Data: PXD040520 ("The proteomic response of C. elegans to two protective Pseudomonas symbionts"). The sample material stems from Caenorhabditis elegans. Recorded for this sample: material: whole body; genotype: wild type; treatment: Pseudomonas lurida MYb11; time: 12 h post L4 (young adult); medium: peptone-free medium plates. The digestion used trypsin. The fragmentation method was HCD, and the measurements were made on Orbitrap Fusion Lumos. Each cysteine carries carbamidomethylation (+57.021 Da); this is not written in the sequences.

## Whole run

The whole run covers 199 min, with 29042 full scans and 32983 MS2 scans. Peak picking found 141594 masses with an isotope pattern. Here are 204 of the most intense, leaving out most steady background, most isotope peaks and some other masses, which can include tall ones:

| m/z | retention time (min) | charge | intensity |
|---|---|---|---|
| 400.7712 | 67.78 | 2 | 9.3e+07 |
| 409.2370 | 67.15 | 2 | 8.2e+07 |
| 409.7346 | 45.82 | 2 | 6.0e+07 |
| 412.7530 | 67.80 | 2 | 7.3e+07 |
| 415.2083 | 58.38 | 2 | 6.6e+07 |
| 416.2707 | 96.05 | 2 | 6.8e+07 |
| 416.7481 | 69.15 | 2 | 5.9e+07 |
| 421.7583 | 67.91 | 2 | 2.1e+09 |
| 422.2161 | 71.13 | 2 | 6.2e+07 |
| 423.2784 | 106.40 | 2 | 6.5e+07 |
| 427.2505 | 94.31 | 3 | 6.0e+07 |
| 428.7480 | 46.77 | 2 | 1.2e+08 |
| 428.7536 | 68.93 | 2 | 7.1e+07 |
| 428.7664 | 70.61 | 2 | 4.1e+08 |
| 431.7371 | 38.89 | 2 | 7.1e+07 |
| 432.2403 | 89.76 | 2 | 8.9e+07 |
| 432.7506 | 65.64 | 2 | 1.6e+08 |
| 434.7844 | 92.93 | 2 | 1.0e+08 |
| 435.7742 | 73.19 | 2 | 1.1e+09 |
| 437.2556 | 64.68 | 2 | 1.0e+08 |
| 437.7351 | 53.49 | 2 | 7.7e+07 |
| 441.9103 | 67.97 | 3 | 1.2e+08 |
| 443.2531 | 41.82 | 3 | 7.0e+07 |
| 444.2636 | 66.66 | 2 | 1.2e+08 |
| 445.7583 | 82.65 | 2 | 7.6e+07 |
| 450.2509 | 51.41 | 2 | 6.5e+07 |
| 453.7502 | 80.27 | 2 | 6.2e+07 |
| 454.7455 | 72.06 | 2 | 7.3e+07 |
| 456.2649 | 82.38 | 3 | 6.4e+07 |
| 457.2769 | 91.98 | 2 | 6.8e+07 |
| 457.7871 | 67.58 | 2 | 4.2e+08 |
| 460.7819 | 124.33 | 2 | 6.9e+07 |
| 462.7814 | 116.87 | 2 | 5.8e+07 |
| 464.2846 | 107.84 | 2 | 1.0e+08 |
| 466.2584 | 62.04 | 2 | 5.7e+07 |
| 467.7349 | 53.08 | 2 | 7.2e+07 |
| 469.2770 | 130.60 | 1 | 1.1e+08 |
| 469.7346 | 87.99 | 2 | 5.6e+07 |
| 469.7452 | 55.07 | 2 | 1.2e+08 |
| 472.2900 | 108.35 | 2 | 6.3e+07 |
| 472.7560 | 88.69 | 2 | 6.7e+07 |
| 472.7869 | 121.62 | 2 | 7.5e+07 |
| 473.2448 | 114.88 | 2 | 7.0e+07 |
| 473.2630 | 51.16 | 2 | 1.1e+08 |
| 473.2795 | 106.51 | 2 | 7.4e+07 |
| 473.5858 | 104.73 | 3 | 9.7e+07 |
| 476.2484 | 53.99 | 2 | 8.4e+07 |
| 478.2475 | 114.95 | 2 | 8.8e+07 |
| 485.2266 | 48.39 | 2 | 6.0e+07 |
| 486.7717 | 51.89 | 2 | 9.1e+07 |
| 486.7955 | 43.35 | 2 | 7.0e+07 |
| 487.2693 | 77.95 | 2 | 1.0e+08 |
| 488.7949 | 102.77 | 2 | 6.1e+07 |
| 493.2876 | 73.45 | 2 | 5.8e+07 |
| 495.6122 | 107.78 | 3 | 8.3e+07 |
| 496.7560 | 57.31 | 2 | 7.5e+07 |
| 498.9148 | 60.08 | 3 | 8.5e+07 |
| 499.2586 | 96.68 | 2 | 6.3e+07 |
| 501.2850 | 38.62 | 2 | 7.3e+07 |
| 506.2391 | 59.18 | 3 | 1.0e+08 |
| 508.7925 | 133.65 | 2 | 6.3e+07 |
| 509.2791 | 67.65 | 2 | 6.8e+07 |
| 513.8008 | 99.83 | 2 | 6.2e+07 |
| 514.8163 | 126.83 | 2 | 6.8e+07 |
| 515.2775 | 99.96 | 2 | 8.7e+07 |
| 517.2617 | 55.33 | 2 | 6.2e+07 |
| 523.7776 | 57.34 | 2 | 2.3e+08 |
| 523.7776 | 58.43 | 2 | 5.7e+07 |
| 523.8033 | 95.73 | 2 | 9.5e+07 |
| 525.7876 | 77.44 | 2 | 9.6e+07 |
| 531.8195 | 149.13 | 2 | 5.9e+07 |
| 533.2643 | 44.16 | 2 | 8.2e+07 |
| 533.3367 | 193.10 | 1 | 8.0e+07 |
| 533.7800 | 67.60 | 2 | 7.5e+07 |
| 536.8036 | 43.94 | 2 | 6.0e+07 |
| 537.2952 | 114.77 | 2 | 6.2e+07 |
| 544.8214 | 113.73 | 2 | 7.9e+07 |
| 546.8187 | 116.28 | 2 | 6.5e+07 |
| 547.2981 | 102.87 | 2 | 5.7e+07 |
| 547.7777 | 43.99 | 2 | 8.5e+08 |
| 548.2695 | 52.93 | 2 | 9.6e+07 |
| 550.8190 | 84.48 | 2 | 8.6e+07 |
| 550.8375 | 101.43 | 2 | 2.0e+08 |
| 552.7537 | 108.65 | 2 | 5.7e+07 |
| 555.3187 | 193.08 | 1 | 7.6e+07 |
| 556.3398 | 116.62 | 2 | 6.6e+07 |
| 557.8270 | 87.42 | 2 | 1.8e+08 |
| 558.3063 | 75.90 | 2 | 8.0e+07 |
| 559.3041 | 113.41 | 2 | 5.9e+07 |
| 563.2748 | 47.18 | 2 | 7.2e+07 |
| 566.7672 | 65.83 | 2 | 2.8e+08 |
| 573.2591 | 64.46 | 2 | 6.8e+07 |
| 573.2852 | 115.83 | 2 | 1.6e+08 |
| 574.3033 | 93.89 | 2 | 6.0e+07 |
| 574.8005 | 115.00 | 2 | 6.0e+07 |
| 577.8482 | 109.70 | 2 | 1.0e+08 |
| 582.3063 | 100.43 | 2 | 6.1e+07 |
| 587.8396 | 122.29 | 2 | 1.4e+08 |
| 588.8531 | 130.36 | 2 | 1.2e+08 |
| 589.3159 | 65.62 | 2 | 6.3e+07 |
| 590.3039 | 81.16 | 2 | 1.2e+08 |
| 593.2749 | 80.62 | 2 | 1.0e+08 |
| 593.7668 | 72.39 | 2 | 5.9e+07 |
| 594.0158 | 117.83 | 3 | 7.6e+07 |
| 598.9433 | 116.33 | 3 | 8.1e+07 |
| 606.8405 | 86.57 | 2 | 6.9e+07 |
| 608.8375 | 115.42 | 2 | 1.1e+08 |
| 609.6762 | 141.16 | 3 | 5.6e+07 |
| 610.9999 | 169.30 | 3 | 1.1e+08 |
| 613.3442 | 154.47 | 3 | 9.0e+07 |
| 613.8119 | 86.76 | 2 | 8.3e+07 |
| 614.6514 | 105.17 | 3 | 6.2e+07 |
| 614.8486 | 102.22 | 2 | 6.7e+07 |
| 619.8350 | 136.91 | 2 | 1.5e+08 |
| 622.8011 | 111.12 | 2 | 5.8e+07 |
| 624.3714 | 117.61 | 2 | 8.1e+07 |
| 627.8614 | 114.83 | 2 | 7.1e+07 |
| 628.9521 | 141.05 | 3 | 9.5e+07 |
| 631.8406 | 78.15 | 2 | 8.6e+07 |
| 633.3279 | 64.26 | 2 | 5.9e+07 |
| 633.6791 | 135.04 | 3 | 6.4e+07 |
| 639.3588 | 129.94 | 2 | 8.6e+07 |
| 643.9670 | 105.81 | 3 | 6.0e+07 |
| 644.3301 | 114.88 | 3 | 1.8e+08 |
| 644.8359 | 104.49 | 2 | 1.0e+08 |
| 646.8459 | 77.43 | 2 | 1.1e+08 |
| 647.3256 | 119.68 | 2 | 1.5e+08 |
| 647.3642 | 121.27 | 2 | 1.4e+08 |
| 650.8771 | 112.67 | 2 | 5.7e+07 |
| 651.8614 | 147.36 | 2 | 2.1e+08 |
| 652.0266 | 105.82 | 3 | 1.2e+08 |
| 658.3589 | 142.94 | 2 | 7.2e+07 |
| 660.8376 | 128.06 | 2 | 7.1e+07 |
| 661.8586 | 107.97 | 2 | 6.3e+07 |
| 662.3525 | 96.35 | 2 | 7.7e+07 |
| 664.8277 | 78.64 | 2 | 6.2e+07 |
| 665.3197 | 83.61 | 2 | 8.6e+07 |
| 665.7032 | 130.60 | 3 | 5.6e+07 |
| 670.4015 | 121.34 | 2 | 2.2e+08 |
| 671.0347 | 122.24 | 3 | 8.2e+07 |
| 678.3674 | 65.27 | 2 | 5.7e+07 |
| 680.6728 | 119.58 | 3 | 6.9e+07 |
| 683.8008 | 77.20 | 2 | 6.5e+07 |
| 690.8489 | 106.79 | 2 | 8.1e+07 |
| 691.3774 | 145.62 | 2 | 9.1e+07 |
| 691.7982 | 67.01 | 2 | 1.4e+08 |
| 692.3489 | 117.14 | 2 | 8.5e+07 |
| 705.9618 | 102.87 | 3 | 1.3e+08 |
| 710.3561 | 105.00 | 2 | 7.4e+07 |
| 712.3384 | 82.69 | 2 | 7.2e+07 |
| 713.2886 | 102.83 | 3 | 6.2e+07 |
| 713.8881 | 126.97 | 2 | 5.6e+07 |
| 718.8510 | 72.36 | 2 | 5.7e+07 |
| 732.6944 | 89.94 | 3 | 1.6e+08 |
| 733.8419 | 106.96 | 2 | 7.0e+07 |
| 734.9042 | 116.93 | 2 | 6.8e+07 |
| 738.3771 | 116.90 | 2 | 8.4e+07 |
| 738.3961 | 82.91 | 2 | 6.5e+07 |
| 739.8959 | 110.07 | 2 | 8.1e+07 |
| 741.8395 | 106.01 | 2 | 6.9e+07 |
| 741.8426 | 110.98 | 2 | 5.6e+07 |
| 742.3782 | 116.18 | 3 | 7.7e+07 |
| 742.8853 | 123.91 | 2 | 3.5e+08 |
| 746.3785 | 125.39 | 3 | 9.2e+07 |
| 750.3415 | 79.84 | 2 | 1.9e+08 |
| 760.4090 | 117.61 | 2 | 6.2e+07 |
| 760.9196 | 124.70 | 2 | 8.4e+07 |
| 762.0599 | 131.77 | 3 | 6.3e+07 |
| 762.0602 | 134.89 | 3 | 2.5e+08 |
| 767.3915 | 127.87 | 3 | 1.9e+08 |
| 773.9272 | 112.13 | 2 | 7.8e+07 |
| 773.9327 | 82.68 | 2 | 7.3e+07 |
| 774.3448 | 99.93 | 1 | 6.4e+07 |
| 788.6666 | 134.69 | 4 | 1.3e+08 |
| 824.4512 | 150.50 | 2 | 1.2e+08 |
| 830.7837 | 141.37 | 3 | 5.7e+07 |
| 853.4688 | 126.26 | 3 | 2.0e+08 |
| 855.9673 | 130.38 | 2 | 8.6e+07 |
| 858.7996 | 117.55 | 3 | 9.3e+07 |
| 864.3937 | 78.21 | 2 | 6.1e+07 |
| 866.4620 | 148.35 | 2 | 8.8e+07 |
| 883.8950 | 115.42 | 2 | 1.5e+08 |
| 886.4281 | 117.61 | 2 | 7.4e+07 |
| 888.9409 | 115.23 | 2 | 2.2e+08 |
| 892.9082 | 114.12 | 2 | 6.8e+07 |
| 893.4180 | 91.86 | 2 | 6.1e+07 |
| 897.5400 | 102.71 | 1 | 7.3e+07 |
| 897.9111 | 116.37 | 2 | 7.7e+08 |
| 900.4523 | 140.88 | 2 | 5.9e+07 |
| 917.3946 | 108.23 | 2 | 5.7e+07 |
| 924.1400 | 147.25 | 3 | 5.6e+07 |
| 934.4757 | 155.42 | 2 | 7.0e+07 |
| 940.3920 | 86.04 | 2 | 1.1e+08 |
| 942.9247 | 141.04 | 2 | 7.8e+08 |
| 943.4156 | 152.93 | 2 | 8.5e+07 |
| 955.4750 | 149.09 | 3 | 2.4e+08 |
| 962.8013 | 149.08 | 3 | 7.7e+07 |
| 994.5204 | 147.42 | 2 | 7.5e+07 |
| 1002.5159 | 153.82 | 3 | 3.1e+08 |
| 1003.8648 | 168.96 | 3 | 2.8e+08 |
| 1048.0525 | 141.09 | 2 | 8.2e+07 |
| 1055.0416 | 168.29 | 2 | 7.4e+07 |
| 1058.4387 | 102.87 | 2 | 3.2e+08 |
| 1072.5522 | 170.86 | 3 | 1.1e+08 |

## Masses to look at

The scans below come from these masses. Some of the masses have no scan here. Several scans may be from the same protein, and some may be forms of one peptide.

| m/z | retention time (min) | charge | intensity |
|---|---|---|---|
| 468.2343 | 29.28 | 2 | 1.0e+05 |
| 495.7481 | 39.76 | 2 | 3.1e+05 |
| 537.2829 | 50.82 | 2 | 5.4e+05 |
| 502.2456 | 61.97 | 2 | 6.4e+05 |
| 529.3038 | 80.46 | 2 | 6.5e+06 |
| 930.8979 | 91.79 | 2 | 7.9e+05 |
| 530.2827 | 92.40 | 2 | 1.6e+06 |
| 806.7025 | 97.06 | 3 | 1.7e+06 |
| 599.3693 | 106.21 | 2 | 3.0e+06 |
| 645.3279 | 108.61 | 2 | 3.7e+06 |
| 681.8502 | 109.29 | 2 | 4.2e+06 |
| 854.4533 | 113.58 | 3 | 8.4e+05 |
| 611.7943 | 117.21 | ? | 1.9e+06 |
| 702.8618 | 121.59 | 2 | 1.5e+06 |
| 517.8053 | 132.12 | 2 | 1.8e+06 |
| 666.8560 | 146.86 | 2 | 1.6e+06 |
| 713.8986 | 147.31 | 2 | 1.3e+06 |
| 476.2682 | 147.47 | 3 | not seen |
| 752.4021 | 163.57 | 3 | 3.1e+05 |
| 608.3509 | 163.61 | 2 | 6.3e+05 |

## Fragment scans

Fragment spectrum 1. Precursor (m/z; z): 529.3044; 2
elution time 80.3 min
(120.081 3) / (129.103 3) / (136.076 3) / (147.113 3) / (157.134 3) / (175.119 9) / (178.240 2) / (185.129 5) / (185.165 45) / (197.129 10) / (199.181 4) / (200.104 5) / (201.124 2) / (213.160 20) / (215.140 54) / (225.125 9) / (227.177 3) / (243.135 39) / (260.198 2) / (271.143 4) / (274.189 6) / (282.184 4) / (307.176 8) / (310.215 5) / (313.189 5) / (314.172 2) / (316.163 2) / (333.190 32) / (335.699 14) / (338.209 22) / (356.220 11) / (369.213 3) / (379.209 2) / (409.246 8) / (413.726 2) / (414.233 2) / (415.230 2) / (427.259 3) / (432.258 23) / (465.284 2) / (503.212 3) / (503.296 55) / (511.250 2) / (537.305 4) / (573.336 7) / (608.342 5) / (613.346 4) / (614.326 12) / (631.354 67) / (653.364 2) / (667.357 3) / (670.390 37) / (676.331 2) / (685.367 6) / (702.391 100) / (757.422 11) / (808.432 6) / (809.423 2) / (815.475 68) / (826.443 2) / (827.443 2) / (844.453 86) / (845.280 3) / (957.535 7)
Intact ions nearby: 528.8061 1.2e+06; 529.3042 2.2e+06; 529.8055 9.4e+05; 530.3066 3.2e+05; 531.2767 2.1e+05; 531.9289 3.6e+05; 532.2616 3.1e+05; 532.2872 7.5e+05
Likeliest peptide: ELLAQAVGTR 0.99
Peak identities:
  175.119 y1 +R
  333.190 y3 +GT
  432.258 y4 +V
  503.296 y5 +A
  631.354 y6 +Q
  702.391 y7 +A
  815.475 y8 +L
  243.135 b2 +EL
  356.220 b3 +L
  427.259 b4 +A
  316.163 y3-NH3
  415.230 y4-NH3
  613.346 y6-H2O
  614.326 y6-NH3
  307.176 y6-H2O^2+
  685.367 y7-NH3
  225.125 b2-H2O
  338.209 b3-H2O
  409.246 b4-H2O
  537.305 b5-H2O
  608.342 b6-H2O
  215.140 a2
  157.134 int LA-CO
  185.129 int LA
  199.181 int LL-CO
  200.104 int AQ
  227.177 int LL
  271.143 int AQA
  313.189 int LAQ
Likely also present: VLSSPGLEVR (2+), giving b2 213.160, y2 274.189, y5 573.336, y6 670.390, y7 757.422, y8 844.453, y9 957.535

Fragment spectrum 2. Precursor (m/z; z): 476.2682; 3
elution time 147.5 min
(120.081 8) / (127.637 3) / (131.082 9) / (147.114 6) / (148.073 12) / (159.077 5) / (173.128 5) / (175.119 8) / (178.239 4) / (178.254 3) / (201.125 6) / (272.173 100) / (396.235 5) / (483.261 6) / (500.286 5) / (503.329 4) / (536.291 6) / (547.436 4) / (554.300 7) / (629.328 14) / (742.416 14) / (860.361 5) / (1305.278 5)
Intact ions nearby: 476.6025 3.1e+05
Likeliest peptide: SASLAAALLELDPR 0.90
Peak identities:
  175.119 y1 +R
  272.173 y2 +P
  500.286 y4 +LD
  629.328 y5 +E
  742.416 y6 +L
  159.077 b2 +SA
  483.261 b6-H2O
  554.300 b7-H2O
  131.082 a2
  173.128 int SL-CO
  201.125 int SL

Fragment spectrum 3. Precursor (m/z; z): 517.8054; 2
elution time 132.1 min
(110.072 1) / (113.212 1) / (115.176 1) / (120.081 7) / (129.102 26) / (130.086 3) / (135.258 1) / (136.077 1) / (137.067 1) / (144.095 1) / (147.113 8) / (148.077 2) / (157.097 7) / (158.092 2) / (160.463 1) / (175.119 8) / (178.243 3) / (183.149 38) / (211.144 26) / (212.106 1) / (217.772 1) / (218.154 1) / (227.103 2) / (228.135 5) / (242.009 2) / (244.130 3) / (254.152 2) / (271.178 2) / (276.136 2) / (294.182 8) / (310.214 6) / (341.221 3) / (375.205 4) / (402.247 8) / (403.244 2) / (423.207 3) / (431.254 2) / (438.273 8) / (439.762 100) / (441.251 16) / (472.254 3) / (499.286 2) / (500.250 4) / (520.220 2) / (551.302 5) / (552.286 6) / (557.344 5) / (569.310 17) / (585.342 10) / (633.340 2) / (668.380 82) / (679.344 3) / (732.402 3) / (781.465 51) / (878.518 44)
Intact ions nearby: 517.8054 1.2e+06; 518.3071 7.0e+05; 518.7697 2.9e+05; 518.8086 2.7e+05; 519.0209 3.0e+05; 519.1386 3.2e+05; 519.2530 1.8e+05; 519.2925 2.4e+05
Likeliest peptide: GVPLVQFFK 0.99
Peak identities:
  147.113 y1 +K
  294.182 y2 +F
  441.251 y3 +F
  569.310 y4 +Q
  668.380 y5 +V
  781.465 y6 +L
  878.518 y7 +P
  439.762 y7^2+
  157.097 b2 +GV
  254.152 b3 +P
  130.086 y1-NH3
  551.302 y4-H2O
  552.286 y4-NH3
  129.102 a2
  183.149 int PL-CO
  211.144 int PL
  228.135 int VQ
  276.136 int QF
  310.214 int VPL
  341.221 int LVQ
  375.205 int VQF
  423.207 int QFF
  438.273 int PLVQ
  585.342 int PLVQF
  120.081 Imm-F

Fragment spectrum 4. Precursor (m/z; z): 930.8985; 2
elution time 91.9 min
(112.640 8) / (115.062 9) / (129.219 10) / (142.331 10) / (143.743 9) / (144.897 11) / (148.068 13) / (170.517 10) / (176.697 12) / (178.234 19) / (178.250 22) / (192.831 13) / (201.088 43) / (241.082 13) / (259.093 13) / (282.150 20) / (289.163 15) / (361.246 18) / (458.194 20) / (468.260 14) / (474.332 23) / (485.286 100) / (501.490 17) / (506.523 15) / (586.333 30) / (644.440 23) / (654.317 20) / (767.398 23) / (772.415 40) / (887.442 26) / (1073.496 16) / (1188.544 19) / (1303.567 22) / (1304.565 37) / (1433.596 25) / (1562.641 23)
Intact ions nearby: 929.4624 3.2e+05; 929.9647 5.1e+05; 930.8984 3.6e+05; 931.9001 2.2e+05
Likeliest peptide: EAVEEDDDADWTPVNR 0.99
Peak identities:
  289.163 y2 +NR
  485.286 y4 +PV
  586.333 y5 +T
  772.415 y6 +W
  887.442 y7 +D
  1073.496 y9 +DA
  1188.544 y10 +D
  1303.567 y11 +D
  201.088 b2 +EA
  468.260 y4-NH3
  282.150 b3-H2O
  241.082 int EE-H2O
  259.093 int EE

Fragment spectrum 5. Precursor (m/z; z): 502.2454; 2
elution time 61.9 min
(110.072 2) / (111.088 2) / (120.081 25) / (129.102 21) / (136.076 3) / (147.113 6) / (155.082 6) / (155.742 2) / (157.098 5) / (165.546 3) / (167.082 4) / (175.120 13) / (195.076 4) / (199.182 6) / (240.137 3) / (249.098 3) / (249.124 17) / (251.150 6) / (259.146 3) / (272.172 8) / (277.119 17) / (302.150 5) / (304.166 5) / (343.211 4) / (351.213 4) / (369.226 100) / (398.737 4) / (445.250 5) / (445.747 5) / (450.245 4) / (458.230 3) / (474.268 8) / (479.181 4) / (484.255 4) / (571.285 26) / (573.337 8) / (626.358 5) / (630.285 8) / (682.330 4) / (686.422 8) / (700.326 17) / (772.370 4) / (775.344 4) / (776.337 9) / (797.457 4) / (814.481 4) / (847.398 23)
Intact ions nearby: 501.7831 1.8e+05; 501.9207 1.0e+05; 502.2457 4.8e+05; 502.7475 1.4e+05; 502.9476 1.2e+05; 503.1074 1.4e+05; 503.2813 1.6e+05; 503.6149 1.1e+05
Likeliest peptide: GVFESDPPR 0.99
Peak identities:
  175.120 y1 +R
  272.172 y2 +P
  369.226 y3 +P
  484.255 y4 +D
  571.285 y5 +S
  700.326 y6 +E
  847.398 y7 +F
  157.098 b2 +GV
  304.166 b3 +F
  351.213 y3-H2O
  129.102 a2
  249.124 int FE-CO
  277.119 int FE
  479.181 int FESD
  120.081 Imm-F

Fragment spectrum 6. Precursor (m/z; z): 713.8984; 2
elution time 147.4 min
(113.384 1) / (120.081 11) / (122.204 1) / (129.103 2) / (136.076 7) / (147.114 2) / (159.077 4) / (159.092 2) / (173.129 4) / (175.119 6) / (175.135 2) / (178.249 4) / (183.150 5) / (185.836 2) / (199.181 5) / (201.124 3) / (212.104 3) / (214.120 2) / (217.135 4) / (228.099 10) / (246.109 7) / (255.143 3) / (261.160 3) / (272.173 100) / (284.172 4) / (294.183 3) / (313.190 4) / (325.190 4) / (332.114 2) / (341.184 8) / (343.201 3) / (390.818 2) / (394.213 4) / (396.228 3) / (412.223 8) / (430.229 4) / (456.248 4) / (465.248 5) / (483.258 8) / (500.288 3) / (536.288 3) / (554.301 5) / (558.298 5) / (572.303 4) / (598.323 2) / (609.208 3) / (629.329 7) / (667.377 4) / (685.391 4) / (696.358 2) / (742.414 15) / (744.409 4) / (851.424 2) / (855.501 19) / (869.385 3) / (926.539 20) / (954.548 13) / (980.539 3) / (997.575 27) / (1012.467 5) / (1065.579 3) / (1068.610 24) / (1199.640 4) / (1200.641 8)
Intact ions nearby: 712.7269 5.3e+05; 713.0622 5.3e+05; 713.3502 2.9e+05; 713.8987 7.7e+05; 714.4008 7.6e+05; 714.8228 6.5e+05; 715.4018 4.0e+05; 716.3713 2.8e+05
Same neutral mass as scan 2, in a different charge state and at about the same time. The peaks in common include scan 2's b2, y1, y2, y4, y5 and y6.
Likeliest peptide: SASLAAALLELDPR 0.99
Peak identities:
  175.119 y1 +R
  272.173 y2 +P
  500.288 y4 +LD
  629.329 y5 +E
  742.414 y6 +L
  855.501 y7 +L
  926.539 y8 +A
  997.575 y9 +A
  1068.610 y10 +A
  159.077 b2 +SA
  246.109 b3 +S
  430.229 b5 +LA
  572.303 b7 +AA
  685.391 b8 +L
  255.143 y2-NH3
  980.539 y9-NH3
  228.099 b3-H2O
  341.184 b4-H2O
  412.223 b5-H2O
  483.258 b6-H2O
  554.301 b7-H2O
  667.377 b8-H2O
  173.129 int SL-CO
  201.124 int SL
  214.120 int AAA
  343.201 int ASLA

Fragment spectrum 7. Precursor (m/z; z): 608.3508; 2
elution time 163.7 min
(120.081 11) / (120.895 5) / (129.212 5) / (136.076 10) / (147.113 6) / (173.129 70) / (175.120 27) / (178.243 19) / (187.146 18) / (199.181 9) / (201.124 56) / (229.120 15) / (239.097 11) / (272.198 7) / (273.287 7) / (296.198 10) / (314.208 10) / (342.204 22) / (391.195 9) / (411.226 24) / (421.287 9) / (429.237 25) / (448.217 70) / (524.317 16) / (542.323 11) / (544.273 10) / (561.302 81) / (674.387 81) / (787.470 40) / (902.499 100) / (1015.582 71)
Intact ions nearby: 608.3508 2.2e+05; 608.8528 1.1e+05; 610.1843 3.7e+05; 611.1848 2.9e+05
Likeliest peptide: SLLDLLIGTDR 0.99
Peak identities:
  175.120 y1 +R
  391.195 y3 +TD
  448.217 y4 +G
  561.302 y5 +I
  674.387 y6 +L
  787.470 y7 +L
  902.499 y8 +D
  1015.582 y9 +L
  201.124 b2 +SL
  314.208 b3 +L
  429.237 b4 +D
  542.323 b5 +L
  544.273 y5-NH3
  296.198 b3-H2O
  411.226 b4-H2O
  173.129 a2
  229.120 int LD
  342.204 int LLD

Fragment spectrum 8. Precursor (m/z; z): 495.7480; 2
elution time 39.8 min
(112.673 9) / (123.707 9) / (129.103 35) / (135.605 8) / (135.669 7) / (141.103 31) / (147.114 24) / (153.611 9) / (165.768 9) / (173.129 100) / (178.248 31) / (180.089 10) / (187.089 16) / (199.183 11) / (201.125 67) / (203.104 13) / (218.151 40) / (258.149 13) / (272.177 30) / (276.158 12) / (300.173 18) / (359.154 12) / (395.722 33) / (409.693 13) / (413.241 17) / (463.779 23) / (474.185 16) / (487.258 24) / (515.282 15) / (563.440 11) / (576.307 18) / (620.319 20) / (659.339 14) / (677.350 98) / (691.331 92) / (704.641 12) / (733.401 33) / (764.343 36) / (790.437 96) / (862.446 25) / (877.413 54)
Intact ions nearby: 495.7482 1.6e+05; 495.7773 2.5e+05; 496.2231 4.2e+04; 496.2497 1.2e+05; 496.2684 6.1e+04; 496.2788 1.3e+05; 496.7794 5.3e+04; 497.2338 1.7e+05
Likeliest peptide: LWDDKDAK 0.98
Peak identities:
  147.114 y1 +K
  218.151 y2 +A
  576.307 y5 +DKD
  691.331 y6 +D
  877.413 y7 +W
  300.173 b2 +LW
  129.103 y1-H2O
  201.125 y2-NH3
  272.177 a2
  474.185 int DDKD

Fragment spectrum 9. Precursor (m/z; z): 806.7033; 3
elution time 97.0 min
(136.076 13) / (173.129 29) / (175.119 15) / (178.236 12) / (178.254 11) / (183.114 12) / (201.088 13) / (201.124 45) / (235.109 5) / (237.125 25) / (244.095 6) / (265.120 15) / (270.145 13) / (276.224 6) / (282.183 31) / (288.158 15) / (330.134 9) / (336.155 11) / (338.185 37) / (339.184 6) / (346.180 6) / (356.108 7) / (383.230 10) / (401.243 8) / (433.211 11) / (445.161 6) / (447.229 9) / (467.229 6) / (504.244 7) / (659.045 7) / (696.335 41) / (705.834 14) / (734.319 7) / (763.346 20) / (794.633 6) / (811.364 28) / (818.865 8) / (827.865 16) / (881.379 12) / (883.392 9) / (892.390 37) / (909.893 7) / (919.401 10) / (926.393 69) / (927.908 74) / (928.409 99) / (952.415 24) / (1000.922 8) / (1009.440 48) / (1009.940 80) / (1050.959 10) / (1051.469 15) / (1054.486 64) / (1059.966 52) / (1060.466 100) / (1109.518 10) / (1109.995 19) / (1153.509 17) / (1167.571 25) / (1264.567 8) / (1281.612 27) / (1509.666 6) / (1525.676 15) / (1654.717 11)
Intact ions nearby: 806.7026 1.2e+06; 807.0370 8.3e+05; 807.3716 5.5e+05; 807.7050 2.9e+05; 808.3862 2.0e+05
Likeliest peptide: LSVTYAEEDENLKDDTQEYR 0.99
Peak identities:
  175.119 y1 +R
  338.185 y2 +Y
  467.229 y3 +E
  696.335 y5 +TQ
  811.364 y6 +D
  926.393 y7 +D
  1054.486 y8 +K
  1167.571 y9 +L
  1281.612 y10 +N
  705.834 y11^2+ +E
  1525.676 y12 +D
  763.346 y12^2+
  1654.717 y13 +E
  827.865 y13^2+
  892.390 y14^2+ +E
  927.908 y15^2+ +A
  1009.440 y16^2+ +Y
  1059.966 y17^2+ +T
  201.124 b2 +LS
  401.243 b4 +VT
  818.865 y13-H2O^2+
  883.392 y14-H2O^2+
  919.401 y15-NH3^2+
  1000.922 y16-NH3^2+
  1050.959 y17-H2O^2+
  183.114 b2-H2O
  282.183 b3-H2O
  383.230 b4-H2O
  173.129 a2
  201.088 int AE
  235.109 int YA
  237.125 int TY-CO
  244.095 int EN
  265.120 int TY
  270.145 int SVT-H2O
  288.158 int SVT
  330.134 int AEE
  336.155 int TYA
  445.161 int AEED
  136.076 Imm-Y
  928.409 y15^2+ isotope
  1009.940 y16^2+ isotope
  1051.469 y17-H2O^2+ isotope
  1060.466 y17^2+ isotope

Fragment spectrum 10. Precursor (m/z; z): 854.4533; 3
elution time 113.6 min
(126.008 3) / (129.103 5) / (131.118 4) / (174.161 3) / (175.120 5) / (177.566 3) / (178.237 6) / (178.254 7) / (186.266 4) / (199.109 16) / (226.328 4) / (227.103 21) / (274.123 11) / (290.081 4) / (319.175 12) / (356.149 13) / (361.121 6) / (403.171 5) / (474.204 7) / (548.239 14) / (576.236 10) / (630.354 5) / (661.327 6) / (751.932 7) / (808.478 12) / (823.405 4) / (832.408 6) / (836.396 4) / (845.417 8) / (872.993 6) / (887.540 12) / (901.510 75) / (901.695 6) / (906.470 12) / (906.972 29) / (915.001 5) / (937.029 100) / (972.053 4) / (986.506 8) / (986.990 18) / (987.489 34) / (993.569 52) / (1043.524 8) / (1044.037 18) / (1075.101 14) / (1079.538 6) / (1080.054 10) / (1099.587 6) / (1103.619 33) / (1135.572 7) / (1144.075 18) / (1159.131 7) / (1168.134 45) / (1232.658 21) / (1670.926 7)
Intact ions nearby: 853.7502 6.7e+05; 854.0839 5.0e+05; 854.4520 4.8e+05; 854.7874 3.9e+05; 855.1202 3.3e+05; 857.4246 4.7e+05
Likeliest peptide: unassigned

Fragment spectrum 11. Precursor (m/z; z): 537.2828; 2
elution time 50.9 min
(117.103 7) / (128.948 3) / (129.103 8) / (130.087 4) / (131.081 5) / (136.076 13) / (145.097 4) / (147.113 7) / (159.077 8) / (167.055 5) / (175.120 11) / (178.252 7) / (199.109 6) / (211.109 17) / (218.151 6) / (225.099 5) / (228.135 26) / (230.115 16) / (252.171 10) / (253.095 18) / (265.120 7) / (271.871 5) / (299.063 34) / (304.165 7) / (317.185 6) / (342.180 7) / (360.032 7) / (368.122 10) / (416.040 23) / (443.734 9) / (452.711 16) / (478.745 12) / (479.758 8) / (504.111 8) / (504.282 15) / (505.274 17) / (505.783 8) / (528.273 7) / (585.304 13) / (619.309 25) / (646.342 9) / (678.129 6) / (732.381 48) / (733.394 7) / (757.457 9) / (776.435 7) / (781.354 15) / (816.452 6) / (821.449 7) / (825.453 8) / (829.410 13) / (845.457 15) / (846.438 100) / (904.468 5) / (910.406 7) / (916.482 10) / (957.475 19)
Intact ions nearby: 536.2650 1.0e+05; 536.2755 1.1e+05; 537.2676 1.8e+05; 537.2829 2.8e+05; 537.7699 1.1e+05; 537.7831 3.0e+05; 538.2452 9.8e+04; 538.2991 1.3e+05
Likeliest peptide: VQNLDETVR 0.99
Peak identities:
  175.120 y1 +R
  504.282 y4 +ETV
  619.309 y5 +D
  846.438 y7 +NL
  228.135 b2 +VQ
  342.180 b3 +N
  829.410 y7-NH3
  957.475 y8-NH3
  478.745 y8-H2O^2+
  211.109 b2-NH3

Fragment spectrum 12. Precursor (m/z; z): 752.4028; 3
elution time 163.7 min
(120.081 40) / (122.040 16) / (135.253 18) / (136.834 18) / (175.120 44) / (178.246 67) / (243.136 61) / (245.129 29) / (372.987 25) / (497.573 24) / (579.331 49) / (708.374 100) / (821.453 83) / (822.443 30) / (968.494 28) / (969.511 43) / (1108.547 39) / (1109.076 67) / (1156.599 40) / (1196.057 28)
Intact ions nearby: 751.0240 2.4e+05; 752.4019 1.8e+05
Likeliest peptide: LEILNVTGSTASTFLEYIQR 0.90
Peak identities:
  175.120 y1 +R
  579.331 y4 +YIQ
  708.374 y5 +E
  821.453 y6 +L
  1156.599 y9 +STF
  243.136 b2 +LE
  120.081 Imm-F

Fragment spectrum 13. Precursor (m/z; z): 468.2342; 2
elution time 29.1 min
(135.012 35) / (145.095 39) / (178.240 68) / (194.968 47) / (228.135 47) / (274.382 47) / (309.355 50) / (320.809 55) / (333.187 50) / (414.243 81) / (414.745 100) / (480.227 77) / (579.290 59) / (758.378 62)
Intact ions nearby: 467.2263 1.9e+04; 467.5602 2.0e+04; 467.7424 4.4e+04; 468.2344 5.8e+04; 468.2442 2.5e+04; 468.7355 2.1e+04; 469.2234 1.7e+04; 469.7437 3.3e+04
Likeliest peptide: LNEVM(ox)SAR 0.99
Peak identities:
  333.187 y3 +SAR
  480.227 y4 +M(ox)
  579.290 y5 +V
  228.135 b2 +LN
  758.378 y7-CH4SO

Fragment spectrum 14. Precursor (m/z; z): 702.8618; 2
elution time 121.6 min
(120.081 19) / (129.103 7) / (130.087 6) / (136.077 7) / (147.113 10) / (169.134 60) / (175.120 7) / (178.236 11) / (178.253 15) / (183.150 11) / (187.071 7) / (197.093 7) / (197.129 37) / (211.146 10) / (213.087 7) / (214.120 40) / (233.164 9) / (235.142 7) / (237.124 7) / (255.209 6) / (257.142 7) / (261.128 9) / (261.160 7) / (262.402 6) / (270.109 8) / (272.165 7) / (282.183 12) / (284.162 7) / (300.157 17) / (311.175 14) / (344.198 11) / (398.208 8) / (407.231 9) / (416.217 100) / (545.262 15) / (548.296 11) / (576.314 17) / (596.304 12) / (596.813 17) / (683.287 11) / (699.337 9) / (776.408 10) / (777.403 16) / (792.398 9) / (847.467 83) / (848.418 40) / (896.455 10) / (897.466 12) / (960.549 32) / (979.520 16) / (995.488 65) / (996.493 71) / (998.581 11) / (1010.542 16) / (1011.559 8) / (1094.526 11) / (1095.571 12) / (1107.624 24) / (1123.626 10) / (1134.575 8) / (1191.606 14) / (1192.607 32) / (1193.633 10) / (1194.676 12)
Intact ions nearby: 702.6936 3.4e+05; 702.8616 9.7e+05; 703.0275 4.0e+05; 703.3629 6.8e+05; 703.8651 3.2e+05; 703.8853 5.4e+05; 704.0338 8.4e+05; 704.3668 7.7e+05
Likeliest peptide: VNPVFGFVEPGDK 0.99
Peak identities:
  147.113 y1 +K
  416.217 y4 +PGD
  545.262 y5 +E
  848.418 y8 +GFV
  995.488 y9 +F
  1191.606 y11 +PV
  596.304 y11^2+
  214.120 b2 +VN
  311.175 b3 +P
  129.103 y1-H2O
  130.087 y1-NH3
  398.208 y4-H2O
  197.093 b2-NH3
  270.109 int PGD
  344.198 int PVF
  120.081 Imm-F
  996.493 y9 isotope

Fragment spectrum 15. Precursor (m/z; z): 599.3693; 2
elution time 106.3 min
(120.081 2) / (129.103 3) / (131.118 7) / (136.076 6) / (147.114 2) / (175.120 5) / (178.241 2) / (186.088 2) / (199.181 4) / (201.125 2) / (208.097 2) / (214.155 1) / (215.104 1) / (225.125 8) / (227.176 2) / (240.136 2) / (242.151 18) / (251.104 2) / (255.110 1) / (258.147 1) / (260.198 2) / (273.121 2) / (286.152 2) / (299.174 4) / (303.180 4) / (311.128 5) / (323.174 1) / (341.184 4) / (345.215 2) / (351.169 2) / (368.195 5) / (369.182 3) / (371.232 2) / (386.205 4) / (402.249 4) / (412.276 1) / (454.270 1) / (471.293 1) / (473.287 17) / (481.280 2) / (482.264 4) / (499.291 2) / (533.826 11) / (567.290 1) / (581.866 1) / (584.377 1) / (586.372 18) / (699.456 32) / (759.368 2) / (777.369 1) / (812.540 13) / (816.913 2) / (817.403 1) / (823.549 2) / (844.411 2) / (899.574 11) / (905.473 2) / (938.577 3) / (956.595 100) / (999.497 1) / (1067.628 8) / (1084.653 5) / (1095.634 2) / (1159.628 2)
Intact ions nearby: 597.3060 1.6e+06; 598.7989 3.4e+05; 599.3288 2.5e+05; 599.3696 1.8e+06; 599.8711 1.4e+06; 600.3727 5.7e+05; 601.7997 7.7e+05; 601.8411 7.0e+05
Likeliest peptide: IQGSILIAVQR 0.99
Peak identities:
  175.120 y1 +R
  303.180 y2 +Q
  402.249 y3 +V
  473.287 y4 +A
  586.372 y5 +I
  699.456 y6 +L
  812.540 y7 +I
  899.574 y8 +S
  956.595 y9 +G
  1084.653 y10 +Q
  242.151 b2 +IQ
  299.174 b3 +G
  386.205 b4 +S
  499.291 b5 +I
  286.152 y2-NH3
  938.577 y9-H2O
  1067.628 y10-NH3
  533.826 y10-H2O^2+
  225.125 b2-NH3
  368.195 b4-H2O
  369.182 b4-NH3
  481.280 b5-H2O
  482.264 b5-NH3
  214.155 a2
  471.293 a5
  186.088 int QG
  199.181 int IL-CO
  201.125 int SI
  227.176 int IL
  240.136 int GSI-H2O
  255.110 int QGS-H2O
  258.147 int GSI
  273.121 int QGS
  371.232 int GSIL

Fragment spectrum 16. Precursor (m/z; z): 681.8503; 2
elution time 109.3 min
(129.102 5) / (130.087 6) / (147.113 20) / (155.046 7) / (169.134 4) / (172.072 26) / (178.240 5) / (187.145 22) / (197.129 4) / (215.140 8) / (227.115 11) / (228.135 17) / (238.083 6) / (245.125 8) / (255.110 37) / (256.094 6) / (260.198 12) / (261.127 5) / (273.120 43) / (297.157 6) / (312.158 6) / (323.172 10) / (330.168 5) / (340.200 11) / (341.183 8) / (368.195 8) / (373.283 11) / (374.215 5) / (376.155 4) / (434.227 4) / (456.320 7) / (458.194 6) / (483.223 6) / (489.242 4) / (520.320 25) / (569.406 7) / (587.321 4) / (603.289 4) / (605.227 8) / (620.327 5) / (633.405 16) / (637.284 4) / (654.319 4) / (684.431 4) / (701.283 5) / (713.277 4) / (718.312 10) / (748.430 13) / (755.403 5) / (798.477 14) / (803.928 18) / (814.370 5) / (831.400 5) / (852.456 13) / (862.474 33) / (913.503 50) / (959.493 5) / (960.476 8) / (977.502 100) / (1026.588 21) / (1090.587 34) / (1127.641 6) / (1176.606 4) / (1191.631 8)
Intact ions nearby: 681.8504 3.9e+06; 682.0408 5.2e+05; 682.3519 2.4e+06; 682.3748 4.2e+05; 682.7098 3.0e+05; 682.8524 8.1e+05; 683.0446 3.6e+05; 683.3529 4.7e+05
Likeliest peptide: GNTLVDTLECLK 0.45 / GTNLVDTLECLK 0.25
Peak identities (best match):
  147.113 y1 +K
  260.198 y2 +L
  977.502 y8
  1090.587 y9 +L
  1191.631 y10 +T
  172.072 b2 +GN
  273.120 b3 +T
  129.102 y1-H2O
  130.087 y1-NH3
  959.493 y8-H2O
  960.476 y8-NH3
  587.321 y10-H2O^2+
  155.046 b2-NH3
  255.110 b3-H2O
  256.094 b3-NH3
  368.195 b4-H2O
  245.125 a3
  187.145 int TL-CO
  197.129 int TL-H2O
  215.140 int TL
  312.158 int DTL-H2O
  330.168 int DTL

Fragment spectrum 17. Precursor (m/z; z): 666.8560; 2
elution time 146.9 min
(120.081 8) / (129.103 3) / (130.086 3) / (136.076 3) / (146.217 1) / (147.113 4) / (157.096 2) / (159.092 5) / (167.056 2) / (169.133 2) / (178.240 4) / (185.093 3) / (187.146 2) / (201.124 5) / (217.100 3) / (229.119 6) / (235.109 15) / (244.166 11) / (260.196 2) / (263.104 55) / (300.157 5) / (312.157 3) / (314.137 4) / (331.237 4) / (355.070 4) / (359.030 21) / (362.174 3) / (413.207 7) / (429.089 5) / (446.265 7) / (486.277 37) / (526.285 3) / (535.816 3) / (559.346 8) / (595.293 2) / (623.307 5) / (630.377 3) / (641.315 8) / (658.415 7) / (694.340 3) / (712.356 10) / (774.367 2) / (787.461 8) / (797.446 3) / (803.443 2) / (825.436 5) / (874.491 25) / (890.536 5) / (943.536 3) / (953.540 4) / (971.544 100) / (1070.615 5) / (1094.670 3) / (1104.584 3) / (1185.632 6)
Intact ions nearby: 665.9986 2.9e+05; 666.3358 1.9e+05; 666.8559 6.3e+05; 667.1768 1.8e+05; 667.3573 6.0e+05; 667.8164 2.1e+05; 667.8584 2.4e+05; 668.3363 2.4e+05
Likeliest peptide: FDVPSEVLDALK 0.99
Peak identities:
  147.113 y1 +K
  260.196 y2 +L
  331.237 y3 +A
  446.265 y4 +D
  559.346 y5 +L
  658.415 y6 +V
  787.461 y7 +E
  874.491 y8 +S
  971.544 y9 +P
  486.277 y9^2+
  1070.615 y10 +V
  535.816 y10^2+
  1185.632 y11 +D
  263.104 b2 +FD
  362.174 b3 +V
  774.367 b7
  129.103 y1-H2O
  130.086 y1-NH3
  953.540 y9-H2O
  235.109 a2
  157.096 int PS-CO
  185.093 int PS
  201.124 int EV-CO
  229.119 int EV
  300.157 int LDA
  312.157 int DVP
  314.137 int PSE
  413.207 int VPSE
  641.315 int PSEVLD
  120.081 Imm-F

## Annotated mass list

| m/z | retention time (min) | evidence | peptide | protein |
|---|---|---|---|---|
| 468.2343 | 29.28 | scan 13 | LNEVM(ox)SAR | eif-3.C |
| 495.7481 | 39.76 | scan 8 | LWDDKDAK | eif-3.C |
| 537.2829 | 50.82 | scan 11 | VQNLDETVR | CYTH domain-containing protein (Q20034) |
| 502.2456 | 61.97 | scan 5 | GVFESDPPR | Major sperm protein (O45386) |
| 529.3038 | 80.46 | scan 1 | ELLAQAVGTR | eif-3.C |
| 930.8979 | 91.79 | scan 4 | EAVEEDDDADWTPVNR | eif-3.C |
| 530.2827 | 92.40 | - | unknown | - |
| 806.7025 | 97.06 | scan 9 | LSVTYAEEDENLKDDTQEYR | eif-3.C |
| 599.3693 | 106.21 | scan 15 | IQGSILIAVQR | eif-3.C |
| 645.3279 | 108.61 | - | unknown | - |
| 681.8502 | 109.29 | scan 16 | GNTLVDTLECLK (only a guess) | - |
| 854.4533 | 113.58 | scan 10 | unknown | - |
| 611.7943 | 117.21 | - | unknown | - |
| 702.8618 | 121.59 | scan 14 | VNPVFGFVEPGDK | Major sperm protein (O45386) |
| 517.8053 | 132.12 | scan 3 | GVPLVQFFK | unc-44 |
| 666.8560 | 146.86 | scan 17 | FDVPSEVLDALK | CYTH domain-containing protein (Q20034) |
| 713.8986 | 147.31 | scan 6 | SASLAAALLELDPR | unc-44 |
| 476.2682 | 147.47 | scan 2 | SASLAAALLELDPR | unc-44 |
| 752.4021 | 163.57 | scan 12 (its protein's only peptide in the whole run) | LEILNVTGSTASTFLEYIQR | mrps-10 (rests on one peptide) |
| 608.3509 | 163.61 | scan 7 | SLLDLLIGTDR | eif-3.C |

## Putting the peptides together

- Scans 1, 4, 7, 8, 9, 13 and 15: 7 peptides of Eukaryotic translation initiation factor 3 subunit C (eif-3.C, O02328). These scans cover residues 124-131, 271-286, 308-315, 382-392, 395-425 and 602-611 of its 898 residues.
- Scans 2, 3 and 6: 2 peptides of Trans-sialidase (unc-44, Q17489). These scans cover residues 102-124 of its 317 residues.
- Scans 5 and 14: 2 peptides of Major sperm protein (CELE_F21H7.5, O45386). These scans cover residues 243-255 and 288-296 of its 306 residues.
- Scans 11 and 17: 2 peptides of CYTH domain-containing protein (CELE_F35D11.4, Q20034). These scans cover residues 11-19 and 80-91 of its 174 residues.